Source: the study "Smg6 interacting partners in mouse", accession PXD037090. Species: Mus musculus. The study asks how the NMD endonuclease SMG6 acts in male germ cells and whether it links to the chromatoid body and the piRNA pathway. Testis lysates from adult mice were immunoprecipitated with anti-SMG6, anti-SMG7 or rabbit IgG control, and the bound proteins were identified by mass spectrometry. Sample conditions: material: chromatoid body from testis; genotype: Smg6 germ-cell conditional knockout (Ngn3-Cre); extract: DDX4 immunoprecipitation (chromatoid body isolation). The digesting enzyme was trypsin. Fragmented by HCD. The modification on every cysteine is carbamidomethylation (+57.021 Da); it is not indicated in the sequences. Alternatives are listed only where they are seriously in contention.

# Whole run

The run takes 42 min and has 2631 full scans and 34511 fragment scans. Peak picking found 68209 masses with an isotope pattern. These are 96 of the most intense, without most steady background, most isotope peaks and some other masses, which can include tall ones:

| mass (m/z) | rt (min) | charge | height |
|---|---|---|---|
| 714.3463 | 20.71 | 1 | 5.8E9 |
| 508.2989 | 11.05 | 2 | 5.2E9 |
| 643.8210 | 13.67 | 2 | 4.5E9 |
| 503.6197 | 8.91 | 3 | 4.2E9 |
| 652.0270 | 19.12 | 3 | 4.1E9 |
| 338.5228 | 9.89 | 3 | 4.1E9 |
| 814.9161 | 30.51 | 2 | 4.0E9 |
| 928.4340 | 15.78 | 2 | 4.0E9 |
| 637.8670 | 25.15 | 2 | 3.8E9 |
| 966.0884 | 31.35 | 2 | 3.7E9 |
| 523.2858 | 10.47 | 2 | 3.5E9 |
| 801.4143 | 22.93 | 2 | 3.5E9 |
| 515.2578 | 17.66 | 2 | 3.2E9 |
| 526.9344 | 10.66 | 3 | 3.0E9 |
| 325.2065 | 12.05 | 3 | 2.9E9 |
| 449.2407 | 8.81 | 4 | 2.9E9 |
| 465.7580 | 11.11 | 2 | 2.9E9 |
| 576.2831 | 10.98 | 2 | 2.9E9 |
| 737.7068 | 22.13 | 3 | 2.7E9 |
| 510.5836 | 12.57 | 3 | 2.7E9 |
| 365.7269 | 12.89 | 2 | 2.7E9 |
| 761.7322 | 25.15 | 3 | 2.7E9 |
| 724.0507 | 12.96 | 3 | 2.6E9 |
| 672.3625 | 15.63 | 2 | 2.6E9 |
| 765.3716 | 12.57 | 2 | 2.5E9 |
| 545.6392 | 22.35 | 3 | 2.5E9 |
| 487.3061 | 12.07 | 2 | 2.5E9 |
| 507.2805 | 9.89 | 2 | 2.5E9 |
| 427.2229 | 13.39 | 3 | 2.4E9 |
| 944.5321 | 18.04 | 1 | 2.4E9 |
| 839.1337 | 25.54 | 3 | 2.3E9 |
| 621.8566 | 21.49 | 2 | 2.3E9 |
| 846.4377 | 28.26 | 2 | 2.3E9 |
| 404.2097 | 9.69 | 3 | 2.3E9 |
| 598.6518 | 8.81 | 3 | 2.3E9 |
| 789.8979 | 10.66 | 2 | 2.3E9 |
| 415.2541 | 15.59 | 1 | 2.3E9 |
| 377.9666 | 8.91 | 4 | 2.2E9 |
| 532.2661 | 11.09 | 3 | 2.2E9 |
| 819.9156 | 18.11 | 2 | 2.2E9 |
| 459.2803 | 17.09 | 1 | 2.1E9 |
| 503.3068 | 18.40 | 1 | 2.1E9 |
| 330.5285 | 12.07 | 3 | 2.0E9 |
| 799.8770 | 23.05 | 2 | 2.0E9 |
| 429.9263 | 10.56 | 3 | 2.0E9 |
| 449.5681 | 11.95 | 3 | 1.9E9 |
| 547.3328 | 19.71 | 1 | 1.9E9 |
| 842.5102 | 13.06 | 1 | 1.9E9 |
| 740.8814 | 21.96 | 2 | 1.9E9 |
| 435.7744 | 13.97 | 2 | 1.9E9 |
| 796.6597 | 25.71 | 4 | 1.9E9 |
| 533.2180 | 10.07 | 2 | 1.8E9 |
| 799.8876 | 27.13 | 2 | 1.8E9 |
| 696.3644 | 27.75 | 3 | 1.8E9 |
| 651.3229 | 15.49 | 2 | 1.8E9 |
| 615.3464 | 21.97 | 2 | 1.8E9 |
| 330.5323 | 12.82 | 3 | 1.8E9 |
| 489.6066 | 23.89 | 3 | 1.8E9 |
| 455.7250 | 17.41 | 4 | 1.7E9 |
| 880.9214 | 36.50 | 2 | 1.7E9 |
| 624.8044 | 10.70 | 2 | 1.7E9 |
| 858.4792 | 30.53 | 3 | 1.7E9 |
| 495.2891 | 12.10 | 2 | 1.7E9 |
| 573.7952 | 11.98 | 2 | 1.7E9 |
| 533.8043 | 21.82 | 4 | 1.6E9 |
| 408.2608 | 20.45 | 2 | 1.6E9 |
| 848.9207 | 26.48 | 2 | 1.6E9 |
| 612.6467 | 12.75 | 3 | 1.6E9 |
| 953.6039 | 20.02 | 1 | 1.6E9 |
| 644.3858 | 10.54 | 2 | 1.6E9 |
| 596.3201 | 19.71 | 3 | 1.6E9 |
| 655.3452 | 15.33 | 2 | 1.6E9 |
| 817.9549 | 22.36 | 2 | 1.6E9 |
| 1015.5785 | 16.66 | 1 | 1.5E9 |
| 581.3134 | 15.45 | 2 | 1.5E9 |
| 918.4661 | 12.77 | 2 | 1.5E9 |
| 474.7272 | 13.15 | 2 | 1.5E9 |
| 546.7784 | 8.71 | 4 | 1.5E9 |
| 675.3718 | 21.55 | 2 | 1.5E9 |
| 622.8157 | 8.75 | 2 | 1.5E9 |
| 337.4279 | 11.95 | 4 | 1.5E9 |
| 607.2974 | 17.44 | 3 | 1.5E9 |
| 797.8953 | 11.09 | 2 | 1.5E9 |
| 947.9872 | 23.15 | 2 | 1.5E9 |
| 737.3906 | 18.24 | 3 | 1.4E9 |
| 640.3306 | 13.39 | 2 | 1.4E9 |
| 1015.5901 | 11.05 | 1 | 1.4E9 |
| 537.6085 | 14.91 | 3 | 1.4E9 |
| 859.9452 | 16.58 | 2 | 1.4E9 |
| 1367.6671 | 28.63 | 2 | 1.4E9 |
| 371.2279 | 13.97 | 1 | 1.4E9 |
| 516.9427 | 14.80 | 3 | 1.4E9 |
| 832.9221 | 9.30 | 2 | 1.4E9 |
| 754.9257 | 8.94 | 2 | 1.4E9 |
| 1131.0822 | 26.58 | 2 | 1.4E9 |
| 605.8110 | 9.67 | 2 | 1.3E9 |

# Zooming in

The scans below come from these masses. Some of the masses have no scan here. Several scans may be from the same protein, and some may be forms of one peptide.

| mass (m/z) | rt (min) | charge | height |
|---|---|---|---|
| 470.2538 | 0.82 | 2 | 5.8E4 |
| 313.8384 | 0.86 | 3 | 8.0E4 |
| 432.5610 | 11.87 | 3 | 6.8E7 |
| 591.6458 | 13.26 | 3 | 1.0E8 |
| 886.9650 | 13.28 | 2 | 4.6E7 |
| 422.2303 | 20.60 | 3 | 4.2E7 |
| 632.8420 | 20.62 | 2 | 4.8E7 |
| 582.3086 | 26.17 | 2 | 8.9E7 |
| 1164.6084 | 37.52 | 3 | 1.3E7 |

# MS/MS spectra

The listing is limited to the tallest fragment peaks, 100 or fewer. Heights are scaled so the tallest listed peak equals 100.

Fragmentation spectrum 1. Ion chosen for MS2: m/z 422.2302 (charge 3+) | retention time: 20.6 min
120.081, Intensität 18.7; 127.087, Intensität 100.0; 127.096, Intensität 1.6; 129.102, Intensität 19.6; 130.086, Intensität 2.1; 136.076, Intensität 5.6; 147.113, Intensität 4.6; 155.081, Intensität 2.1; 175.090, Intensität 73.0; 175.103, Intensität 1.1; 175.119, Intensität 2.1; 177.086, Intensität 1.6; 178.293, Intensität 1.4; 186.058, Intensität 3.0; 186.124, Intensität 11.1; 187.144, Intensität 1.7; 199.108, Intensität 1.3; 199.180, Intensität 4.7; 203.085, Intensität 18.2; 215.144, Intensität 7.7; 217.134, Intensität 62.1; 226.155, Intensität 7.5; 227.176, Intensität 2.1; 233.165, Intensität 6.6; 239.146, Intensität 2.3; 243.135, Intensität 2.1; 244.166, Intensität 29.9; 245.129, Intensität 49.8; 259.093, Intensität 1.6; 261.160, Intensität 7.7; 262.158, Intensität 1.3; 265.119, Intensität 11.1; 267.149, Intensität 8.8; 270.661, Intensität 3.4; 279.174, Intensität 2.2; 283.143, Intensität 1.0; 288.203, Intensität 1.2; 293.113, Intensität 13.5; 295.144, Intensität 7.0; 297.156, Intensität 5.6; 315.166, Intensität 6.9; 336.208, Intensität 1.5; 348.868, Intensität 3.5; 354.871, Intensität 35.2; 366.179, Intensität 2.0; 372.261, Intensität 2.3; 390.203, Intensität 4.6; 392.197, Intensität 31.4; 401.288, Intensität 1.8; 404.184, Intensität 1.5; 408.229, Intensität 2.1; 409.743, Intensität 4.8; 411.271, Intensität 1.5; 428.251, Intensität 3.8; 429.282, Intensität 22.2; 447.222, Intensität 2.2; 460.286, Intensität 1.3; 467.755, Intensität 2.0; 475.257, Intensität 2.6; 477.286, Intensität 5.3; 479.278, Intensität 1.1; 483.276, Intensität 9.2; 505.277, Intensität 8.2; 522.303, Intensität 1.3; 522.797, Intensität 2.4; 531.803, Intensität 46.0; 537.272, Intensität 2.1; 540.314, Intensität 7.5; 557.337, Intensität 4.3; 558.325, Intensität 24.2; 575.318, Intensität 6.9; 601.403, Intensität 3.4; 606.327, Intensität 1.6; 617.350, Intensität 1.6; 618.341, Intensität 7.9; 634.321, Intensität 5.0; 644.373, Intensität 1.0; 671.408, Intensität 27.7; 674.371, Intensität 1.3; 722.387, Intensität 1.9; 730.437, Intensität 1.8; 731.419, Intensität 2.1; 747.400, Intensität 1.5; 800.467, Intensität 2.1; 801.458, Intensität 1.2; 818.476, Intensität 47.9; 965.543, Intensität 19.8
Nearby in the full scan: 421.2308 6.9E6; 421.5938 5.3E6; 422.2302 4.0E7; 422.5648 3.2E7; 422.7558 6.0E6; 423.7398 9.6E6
Hits:
  AMPFFLEGKPK, 99%
Protein: Tudor domain-containing protein 7 (Tdrd7, Q8K1H1)
Fragment assignments: a2 175.09; int(PF-CO) 217.13; int(PF) 245.13; y7 818.48; y9 2+ 531.80; y9 3+ 354.87; int(PFF) 392.20; y2 244.17; y6 671.41; y5 558.33; y4 429.28; y8 965.54; y1-H2O 129.10; Imm-F 120.08; b2 203.09; int(GK) 186.12; y8 2+ 483.28; int(FF-CO) 267.15; int(FL) 261.16; y4 2+ 215.14; y2-H2O 226.16; y5-H2O 540.31; int(FF) 295.14; int(EGK) 315.17; int(FL-CO) 233.17; int(EGK-H2O) 297.16; int(PFFLE) 634.32; y7 2+ 409.74; int(FLE) 390.20; y1 147.11; int(LEGK) 428.25; y5-H2O 2+ 270.66; y9-H2O 2+ 522.80; y3 372.26; int(FLEG) 447.22; y7-H2O 800.47; int(FFL) 408.23; int(LE) 243.14; int(FFLE) 537.27; y1-NH3 130.09; y6 2+ 336.21; y4-H2O 411.27; y7-NH3 801.46

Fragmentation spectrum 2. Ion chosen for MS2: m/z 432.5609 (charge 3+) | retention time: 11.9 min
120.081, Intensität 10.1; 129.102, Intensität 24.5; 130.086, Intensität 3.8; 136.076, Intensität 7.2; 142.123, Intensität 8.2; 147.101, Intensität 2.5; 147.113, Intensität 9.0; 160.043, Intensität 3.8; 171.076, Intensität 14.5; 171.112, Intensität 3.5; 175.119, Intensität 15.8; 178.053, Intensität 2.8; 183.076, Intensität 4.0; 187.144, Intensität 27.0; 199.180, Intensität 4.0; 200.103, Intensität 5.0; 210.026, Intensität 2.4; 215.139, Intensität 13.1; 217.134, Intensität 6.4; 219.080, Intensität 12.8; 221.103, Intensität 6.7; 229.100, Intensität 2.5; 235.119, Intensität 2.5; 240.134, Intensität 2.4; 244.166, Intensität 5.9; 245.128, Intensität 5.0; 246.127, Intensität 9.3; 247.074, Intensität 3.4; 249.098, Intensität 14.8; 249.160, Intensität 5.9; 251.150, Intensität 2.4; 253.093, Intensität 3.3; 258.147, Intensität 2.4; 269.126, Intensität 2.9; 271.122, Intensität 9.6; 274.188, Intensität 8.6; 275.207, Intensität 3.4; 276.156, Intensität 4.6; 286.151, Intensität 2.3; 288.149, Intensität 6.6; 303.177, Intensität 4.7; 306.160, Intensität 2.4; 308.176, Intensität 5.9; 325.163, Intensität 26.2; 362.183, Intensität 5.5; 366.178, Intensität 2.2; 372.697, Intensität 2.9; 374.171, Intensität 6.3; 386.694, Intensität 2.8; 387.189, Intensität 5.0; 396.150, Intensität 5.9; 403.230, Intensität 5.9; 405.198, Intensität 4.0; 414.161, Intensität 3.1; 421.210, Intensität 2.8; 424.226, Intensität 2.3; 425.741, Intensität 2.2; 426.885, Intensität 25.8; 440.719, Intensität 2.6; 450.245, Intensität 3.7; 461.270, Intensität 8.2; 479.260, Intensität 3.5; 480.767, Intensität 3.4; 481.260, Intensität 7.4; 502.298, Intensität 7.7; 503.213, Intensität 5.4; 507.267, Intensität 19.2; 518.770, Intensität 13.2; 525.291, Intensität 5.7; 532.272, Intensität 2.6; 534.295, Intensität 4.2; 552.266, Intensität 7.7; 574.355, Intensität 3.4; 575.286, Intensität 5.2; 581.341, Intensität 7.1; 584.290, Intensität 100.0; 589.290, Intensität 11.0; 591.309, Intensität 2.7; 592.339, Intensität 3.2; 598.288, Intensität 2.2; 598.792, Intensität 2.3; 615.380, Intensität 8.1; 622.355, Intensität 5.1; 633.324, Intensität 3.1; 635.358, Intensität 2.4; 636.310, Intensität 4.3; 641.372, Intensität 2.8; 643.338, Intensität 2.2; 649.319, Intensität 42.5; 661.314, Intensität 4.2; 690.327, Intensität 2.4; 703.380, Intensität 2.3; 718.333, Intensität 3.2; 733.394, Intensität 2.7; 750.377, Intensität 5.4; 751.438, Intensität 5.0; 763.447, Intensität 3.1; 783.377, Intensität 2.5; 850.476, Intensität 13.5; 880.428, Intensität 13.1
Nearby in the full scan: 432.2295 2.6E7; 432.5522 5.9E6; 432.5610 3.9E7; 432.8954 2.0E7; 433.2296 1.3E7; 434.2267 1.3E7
Hits:
  KMRPFEGFQR, 99%
Protein: Heterogeneous nuclear ribonucleoprotein U-like protein 1 (Hnrnpul1, Q8VDM6)
Fragment assignments: y9 2+ 584.29; precursor-NH3 3+ 426.89; y4 507.27; y1 175.12; y8 2+ 518.77; y7 880.43; Imm-F 120.08; int(PFE) 374.17; y9-H2O 2+ 575.29; y2 303.18; y5 636.31; y3 450.25; b6-NH3 2+ 386.69; int(MRPF) 532.27; y7 2+ 440.72; y6 783.38; y2-NH3 286.15; b5-NH3 643.34

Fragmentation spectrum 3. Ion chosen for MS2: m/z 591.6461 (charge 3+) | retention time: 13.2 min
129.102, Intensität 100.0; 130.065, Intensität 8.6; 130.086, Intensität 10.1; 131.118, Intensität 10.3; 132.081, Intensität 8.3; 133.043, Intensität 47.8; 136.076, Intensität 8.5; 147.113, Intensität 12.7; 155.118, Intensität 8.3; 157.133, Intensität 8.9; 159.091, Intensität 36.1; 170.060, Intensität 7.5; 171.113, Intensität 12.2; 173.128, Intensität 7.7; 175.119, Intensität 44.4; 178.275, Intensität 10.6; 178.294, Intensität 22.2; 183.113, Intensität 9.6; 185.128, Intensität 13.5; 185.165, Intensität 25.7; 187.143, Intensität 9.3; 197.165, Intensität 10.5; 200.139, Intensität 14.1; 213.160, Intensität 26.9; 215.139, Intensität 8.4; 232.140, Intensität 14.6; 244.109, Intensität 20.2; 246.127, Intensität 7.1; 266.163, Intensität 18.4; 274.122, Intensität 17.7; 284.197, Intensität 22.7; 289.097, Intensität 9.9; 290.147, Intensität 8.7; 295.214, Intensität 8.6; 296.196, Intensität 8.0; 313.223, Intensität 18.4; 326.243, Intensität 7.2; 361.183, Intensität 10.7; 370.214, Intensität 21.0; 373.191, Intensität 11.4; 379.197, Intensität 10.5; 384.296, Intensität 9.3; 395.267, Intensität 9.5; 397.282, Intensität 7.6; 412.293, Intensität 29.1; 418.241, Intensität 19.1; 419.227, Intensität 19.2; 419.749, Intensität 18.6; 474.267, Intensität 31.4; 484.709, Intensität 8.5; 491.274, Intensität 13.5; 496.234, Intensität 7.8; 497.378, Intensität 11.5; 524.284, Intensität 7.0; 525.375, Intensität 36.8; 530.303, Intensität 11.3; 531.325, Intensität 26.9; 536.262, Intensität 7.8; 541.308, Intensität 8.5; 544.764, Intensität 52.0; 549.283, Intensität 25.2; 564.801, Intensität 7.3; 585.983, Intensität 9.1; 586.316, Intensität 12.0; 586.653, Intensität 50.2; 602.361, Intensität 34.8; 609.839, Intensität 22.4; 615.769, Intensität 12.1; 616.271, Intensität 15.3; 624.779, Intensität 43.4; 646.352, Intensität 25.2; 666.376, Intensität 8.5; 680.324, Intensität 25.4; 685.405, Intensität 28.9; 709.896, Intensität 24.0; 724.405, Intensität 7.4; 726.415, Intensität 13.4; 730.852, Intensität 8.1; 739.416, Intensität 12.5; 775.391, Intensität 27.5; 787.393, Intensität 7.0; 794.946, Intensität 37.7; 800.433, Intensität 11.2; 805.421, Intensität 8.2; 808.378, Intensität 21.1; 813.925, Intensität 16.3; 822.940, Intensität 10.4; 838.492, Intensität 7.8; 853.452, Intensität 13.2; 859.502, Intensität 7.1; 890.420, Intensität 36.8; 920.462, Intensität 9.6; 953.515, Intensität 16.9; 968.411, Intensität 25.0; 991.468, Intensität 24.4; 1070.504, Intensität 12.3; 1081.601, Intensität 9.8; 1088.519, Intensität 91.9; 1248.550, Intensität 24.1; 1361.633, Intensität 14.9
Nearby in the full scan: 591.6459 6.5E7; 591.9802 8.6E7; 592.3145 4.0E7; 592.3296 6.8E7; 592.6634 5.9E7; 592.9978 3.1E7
Hits:
  KAIVICPTDEDLKDR, 99%
Protein: Heterogeneous nuclear ribonucleoprotein U-like protein 1 (Hnrnpul1, Q8VDM6)
Fragment assignments: y9 1088.52; y9 2+ 544.76; Imm-C(cam) 133.04; y1 175.12; y10 2+ 624.78; y7 890.42; b5 525.38; b4 412.29; b6 685.41; y6 775.39; y4 531.33; y5 646.35; y8 991.47; y10 1248.55; int(AIV) 284.20; y3 418.24; b3 313.22; y4 2+ 266.16; y10-NH3 2+ 616.27; y11 1361.63; b2 200.14; y9-H2O 1070.50; y10-H2O 2+ 615.77; a5 497.38; int(VIC) 373.19; y6-H2O 2+ 379.20; b2-NH3 183.11; b4-NH3 395.27; a4 384.30; y2 290.15; b3-H2O 295.21; y12 2+ 730.85; b3-NH3 296.20; y8 2+ 496.23; int(AIVI) 397.28; int(IVI) 326.24; y13 2+ 787.39
Probably co-isolated: WGLSLHKDVHKIEGR/3 at m/z 592.33, with y2 232.14; b2 244.11; y3 361.18; y4 474.27; y5 602.36; y6 739.42; y7 838.49; y8 953.52

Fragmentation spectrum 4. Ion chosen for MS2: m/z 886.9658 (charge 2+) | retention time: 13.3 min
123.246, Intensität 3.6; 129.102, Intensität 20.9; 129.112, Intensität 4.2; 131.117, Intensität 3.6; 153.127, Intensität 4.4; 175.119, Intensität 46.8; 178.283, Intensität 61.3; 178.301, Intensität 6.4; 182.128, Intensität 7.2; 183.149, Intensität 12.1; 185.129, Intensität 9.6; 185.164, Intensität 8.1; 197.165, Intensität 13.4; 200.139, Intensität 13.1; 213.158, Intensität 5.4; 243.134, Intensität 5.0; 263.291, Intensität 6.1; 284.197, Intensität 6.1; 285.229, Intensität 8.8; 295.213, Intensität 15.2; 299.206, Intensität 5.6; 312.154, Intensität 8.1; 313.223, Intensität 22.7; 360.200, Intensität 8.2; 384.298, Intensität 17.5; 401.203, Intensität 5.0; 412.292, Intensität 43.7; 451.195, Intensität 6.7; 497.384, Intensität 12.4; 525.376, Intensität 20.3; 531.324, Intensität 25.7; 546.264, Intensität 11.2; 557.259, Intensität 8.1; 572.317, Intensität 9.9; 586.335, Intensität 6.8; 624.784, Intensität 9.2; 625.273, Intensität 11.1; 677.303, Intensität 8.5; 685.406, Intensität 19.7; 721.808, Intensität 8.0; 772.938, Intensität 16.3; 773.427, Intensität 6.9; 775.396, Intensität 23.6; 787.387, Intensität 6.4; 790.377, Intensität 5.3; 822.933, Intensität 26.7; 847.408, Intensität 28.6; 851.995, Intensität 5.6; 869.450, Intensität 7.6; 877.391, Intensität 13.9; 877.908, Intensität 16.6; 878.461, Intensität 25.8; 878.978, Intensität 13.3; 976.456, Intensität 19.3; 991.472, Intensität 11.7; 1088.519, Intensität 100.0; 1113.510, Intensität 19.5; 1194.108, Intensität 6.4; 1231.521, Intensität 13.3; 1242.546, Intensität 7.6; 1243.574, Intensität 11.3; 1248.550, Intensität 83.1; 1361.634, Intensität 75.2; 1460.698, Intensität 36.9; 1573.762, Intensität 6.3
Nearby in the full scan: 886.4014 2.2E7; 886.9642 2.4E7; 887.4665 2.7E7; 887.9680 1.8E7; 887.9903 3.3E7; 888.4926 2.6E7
Same neutral mass as scan 3, at another charge and at about the same time. Shared peaks include that scan's y4, y6, y8, y9, y10, y10 2+, y11 and y13 2+.
Hits:
  KAIVICPTDEDLKDR, 99%
Protein: Heterogeneous nuclear ribonucleoprotein U-like protein 1 (Hnrnpul1, Q8VDM6)
Fragment assignments: y9 1088.52; y10 1248.55; y11 1361.63; y1 175.12; b4 412.29; y12 1460.70; y4 531.32; y6 775.40; b3 313.22; b5 525.38; b6 685.41; a4 384.30; b3-H2O 295.21; y10-NH3 1231.52; b2 200.14; a5 497.38; y8 991.47; int(AI) 185.13; y10 2+ 624.78; a3 285.23; int(IV-CO) 185.16; b2-H2O 182.13; y13 2+ 787.39; int(AIV) 284.20; int(IV) 213.16; Imm-R 129.11

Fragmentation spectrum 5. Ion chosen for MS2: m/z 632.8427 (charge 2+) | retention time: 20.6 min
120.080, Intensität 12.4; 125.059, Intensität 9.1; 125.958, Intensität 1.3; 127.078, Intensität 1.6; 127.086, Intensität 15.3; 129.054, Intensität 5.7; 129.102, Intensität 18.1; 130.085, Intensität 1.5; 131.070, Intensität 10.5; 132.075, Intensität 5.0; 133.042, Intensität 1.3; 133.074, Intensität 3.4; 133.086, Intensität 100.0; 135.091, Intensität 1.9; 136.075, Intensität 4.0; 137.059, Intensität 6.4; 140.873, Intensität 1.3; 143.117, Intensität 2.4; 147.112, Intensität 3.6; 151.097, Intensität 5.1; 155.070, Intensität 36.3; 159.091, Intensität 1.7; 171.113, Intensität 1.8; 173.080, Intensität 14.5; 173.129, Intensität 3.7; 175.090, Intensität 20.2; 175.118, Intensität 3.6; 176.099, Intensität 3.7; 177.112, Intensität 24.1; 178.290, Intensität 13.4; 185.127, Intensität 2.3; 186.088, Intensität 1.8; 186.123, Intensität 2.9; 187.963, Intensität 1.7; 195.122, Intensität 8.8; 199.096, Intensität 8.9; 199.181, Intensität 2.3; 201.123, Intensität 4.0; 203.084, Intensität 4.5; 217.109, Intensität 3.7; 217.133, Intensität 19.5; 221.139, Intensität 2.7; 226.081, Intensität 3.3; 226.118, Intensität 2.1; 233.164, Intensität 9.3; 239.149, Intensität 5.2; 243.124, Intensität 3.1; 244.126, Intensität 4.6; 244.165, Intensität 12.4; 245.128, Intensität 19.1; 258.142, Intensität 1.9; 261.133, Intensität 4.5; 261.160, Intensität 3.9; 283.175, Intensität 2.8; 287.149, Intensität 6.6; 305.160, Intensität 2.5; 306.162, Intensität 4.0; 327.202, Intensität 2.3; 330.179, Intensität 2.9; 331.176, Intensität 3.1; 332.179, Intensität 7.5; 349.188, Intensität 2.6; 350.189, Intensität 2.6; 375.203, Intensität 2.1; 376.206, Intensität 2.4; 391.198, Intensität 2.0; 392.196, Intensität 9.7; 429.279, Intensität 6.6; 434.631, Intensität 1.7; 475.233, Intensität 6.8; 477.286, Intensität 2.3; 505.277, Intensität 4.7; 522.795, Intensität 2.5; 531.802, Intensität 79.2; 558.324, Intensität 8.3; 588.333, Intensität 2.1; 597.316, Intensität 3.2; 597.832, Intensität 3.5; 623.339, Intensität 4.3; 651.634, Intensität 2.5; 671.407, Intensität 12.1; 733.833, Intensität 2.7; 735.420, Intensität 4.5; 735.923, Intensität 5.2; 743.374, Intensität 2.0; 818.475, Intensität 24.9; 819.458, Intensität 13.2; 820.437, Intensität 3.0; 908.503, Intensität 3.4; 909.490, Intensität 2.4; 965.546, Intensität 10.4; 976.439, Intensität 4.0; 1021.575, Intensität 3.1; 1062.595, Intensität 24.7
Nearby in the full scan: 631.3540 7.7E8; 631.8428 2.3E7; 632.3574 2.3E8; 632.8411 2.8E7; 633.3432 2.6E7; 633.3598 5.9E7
The same neutral mass as scan 1, in a different charge state and at about the same time. Recurring here: that scan's y1, y2, y4, y5, y6, y7, y8 and y9 2+.
Hits:
  AMPFFLEGKPK, 99%
Protein: Tudor domain-containing protein 7 (Tdrd7, Q8K1H1)
Fragment assignments: y9 2+ 531.80; y7 818.48; y9 1062.60; a2 175.09; y1-H2O 129.10; Imm-F 120.08; y2 244.17; y6 671.41; y8 965.55; int(PFF) 392.20; y5 558.32; y4 429.28; int(PFFL) 505.28; b2 203.08; y1 147.11; y10 2+ 597.32; int(GKP) 283.18; y9-H2O 2+ 522.80; y6-H2O 2+ 327.20; y1-NH3 130.09

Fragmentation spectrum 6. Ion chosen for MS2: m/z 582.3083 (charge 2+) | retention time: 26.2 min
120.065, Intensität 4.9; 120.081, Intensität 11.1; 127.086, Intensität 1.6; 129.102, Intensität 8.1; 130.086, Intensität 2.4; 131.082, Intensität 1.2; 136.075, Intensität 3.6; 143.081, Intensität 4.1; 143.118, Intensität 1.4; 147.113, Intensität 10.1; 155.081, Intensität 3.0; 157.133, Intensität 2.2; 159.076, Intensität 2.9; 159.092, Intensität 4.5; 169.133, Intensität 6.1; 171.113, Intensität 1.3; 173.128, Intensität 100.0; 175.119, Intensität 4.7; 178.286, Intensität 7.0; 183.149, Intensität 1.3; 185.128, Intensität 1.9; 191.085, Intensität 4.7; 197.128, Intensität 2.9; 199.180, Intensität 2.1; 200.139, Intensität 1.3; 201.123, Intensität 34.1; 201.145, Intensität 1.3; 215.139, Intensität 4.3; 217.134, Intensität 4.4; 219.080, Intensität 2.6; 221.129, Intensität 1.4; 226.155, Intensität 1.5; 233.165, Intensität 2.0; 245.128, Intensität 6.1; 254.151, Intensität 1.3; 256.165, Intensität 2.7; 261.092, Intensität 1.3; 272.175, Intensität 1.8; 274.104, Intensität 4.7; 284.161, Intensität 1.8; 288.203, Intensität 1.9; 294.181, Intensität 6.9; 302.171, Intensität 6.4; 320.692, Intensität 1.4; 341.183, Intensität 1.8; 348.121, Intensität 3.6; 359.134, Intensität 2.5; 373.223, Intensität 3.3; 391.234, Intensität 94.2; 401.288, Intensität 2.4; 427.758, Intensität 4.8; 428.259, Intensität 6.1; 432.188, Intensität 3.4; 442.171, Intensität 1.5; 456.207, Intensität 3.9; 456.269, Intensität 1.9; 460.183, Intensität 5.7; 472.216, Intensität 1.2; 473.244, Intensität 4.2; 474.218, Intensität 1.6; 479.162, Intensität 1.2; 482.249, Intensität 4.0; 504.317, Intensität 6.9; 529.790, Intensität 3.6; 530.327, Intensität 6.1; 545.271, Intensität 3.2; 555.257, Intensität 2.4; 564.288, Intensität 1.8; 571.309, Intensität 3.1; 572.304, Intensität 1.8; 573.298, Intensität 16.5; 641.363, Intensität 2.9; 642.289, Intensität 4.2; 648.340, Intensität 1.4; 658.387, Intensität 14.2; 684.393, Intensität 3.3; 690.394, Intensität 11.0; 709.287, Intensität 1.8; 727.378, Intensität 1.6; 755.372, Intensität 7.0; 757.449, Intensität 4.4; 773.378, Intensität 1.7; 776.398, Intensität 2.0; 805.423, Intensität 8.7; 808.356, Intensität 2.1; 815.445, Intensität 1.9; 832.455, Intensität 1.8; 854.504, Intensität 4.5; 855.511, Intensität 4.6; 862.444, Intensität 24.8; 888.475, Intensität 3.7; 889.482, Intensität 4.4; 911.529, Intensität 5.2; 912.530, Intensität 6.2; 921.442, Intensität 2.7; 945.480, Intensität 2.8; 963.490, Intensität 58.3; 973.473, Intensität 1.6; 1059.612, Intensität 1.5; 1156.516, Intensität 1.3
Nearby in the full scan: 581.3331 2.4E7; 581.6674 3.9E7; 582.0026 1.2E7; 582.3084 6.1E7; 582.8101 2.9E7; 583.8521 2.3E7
Hits:
  SLTGDWIPFK, 99%
Protein: Tudor domain-containing protein 7 (Tdrd7, Q8K1H1)
Fragment assignments: a2 173.13; y3 391.23; y8 963.49; b2 201.12; y7 862.44; precursor-H2O 2+ 573.30; Imm-F 120.08; y5 690.39; y1 147.11; y6 805.42; y1-H2O 129.10; b7-H2O 755.37; y4 504.32; y2 294.18; b3 302.17; int(PF) 245.13; int(TGDW) 460.18; int(TGD) 274.10; Imm-W 159.09; int(PF-CO) 217.13; int(LT) 215.14; y8-H2O 2+ 473.24; b6-H2O 642.29; y8 2+ 482.25; b5-H2O 456.21; y9-H2O 2+ 529.79; y3-H2O 373.22; int(TG) 159.08; int(LT-H2O) 197.13; y8-H2O 945.48; int(GDW) 359.13; y1-NH3 130.09; b4-H2O 341.18; b3-H2O 284.16; b7 773.38; b5 474.22; int(GDWI) 472.22; int(TG-CO) 131.08
Probably co-isolated: IAKEEIFGPVQEILR/3 at m/z 581.33, with y1 175.12; b2 185.13; y2 288.20; y3 401.29; y4 530.33; b5 571.31; y5 658.39; b6 684.39; y7 854.50; b8 888.48; y8 911.53

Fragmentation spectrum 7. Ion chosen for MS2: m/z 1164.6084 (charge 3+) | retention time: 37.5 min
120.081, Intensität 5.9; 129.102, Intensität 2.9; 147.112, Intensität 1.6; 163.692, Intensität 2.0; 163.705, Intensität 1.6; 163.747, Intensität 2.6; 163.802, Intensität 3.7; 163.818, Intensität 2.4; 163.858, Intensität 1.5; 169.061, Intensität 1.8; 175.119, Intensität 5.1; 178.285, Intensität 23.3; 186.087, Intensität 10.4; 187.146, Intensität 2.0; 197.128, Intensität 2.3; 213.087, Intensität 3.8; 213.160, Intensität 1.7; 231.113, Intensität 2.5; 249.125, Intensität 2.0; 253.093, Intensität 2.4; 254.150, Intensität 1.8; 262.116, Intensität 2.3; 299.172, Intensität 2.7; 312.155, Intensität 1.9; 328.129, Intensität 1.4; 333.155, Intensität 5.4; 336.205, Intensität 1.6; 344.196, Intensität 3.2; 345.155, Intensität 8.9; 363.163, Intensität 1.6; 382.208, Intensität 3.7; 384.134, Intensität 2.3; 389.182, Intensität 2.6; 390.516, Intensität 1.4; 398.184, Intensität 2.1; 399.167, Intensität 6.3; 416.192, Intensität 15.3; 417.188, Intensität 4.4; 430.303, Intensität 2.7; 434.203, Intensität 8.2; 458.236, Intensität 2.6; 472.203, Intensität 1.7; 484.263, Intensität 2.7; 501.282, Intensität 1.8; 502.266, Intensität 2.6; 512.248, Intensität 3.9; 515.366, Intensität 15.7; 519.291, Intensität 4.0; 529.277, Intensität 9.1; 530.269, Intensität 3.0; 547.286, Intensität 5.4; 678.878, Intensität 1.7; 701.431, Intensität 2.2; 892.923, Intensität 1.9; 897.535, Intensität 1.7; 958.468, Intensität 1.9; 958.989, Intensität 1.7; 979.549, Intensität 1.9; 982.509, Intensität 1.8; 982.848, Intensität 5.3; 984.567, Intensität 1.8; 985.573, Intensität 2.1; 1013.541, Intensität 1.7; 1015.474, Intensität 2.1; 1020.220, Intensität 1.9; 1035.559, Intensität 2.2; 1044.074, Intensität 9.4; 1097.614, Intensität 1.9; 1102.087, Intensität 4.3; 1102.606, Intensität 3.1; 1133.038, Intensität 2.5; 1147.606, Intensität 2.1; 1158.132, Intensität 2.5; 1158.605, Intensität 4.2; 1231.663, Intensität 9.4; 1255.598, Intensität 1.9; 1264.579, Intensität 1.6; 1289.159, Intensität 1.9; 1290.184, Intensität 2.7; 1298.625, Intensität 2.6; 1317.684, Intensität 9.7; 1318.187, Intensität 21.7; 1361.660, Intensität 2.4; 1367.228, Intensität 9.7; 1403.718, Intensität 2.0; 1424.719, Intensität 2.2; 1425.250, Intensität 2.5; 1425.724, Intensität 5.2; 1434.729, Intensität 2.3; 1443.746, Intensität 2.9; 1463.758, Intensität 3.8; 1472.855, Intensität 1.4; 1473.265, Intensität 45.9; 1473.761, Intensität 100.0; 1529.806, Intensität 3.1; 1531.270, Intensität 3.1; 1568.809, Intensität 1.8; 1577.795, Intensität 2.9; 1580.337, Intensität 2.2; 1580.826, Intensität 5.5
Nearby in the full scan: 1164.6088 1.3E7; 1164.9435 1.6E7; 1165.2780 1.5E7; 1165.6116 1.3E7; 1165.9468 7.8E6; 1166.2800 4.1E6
Hits:
  ANFTLPDVGDFLDEVLFIELQREEADKLVR, 99%
Protein: Heterogeneous nuclear ribonucleoprotein U-like protein 1 (Hnrnpul1, Q8VDM6)
Fragment assignments: y25 2+ 13C 1473.76; y25 2+ 1473.27; y22 2+ 13C 1318.19; y4 515.37; b4-H2O 416.19; b2 186.09; y22 2+ 1317.68; y23 2+ 1367.23; y20 2+ 1231.66; y17 2+ 1044.07; b5-H2O 529.28; int(NFT-H2O) 345.16; b4 434.20; Imm-F 120.08; y27 2+ 13C 1580.83; b3 333.16; b5 547.29; y1 175.12; precursor-H2O 3+ 1158.61; a5 519.29; y26 2+ 1529.81; b5-NH3 530.27; y19 2+ 1158.13; y24 2+ 1424.72; y17-NH3 2+ 1035.56; y6 701.43; y27 2+ 1580.34; int(PDV) 312.16; y16 2+ 979.55; y9-H2O 1097.61; b2-NH3 169.06; y11 2+ 678.88; int(NFT) 363.16

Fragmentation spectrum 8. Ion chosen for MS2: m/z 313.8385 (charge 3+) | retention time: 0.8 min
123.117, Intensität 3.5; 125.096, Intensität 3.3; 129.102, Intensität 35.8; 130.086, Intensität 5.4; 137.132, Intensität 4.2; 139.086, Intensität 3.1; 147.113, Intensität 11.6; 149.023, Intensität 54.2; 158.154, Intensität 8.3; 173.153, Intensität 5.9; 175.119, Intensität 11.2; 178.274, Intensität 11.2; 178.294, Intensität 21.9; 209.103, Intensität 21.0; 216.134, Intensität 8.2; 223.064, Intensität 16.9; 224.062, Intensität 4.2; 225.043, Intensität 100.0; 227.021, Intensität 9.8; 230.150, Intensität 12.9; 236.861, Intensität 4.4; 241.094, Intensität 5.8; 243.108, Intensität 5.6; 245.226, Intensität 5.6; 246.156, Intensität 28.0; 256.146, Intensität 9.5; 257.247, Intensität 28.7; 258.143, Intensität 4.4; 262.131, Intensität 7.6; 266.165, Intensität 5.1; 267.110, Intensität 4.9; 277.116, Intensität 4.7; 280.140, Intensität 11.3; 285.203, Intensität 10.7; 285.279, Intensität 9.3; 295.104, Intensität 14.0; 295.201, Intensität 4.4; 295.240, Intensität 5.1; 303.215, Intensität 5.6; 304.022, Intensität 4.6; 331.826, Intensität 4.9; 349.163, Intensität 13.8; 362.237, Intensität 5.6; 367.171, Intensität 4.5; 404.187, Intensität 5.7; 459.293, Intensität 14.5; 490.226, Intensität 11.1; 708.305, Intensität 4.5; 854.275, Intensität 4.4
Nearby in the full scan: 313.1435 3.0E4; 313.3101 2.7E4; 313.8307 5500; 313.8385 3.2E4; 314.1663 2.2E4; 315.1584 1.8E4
Hits:
  HAASNPSKK, 99%
Protein: Heterogeneous nuclear ribonucleoprotein U-like protein 1 (Hnrnpul1, Q8VDM6)
Fragment assignments: y1-H2O 129.10; b2 209.10; y4 459.29; b4-H2O 349.16; y4 2+ 230.15; y1 147.11; b3 280.14; b3-H2O 262.13; y3 362.24; y1-NH3 130.09; b4 367.17

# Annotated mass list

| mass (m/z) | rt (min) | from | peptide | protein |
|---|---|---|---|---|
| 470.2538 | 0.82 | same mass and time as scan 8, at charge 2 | HAASNPSKK | Hnrnpul1 |
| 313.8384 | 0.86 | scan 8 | HAASNPSKK | Hnrnpul1 |
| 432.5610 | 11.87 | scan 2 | KMRPFEGFQR | Hnrnpul1 |
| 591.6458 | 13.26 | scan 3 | KAIVICPTDEDLKDR | Hnrnpul1 |
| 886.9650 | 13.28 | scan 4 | KAIVICPTDEDLKDR | Hnrnpul1 |
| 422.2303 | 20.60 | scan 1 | AMPFFLEGKPK | Tdrd7 |
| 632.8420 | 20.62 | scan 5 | AMPFFLEGKPK | Tdrd7 |
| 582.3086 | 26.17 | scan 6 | SLTGDWIPFK | Tdrd7 |
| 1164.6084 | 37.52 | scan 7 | ANFTLPDVGDFLDEVLFIELQREEADKLVR | Hnrnpul1 |

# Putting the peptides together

- Scans 1, 5 and 6: 2 peptides of Tudor domain-containing protein 7 (Tdrd7, Q8K1H1). These scans cover residues 33-42 and 110-120 of its 1086 residues.
- Scans 2, 3, 4, 7 and 8: 4 peptides of Heterogeneous nuclear ribonucleoprotein U-like protein 1 (Hnrnpul1, Q8VDM6). These scans cover residues 442-450, 518-542 and 564-593 of its 859 residues.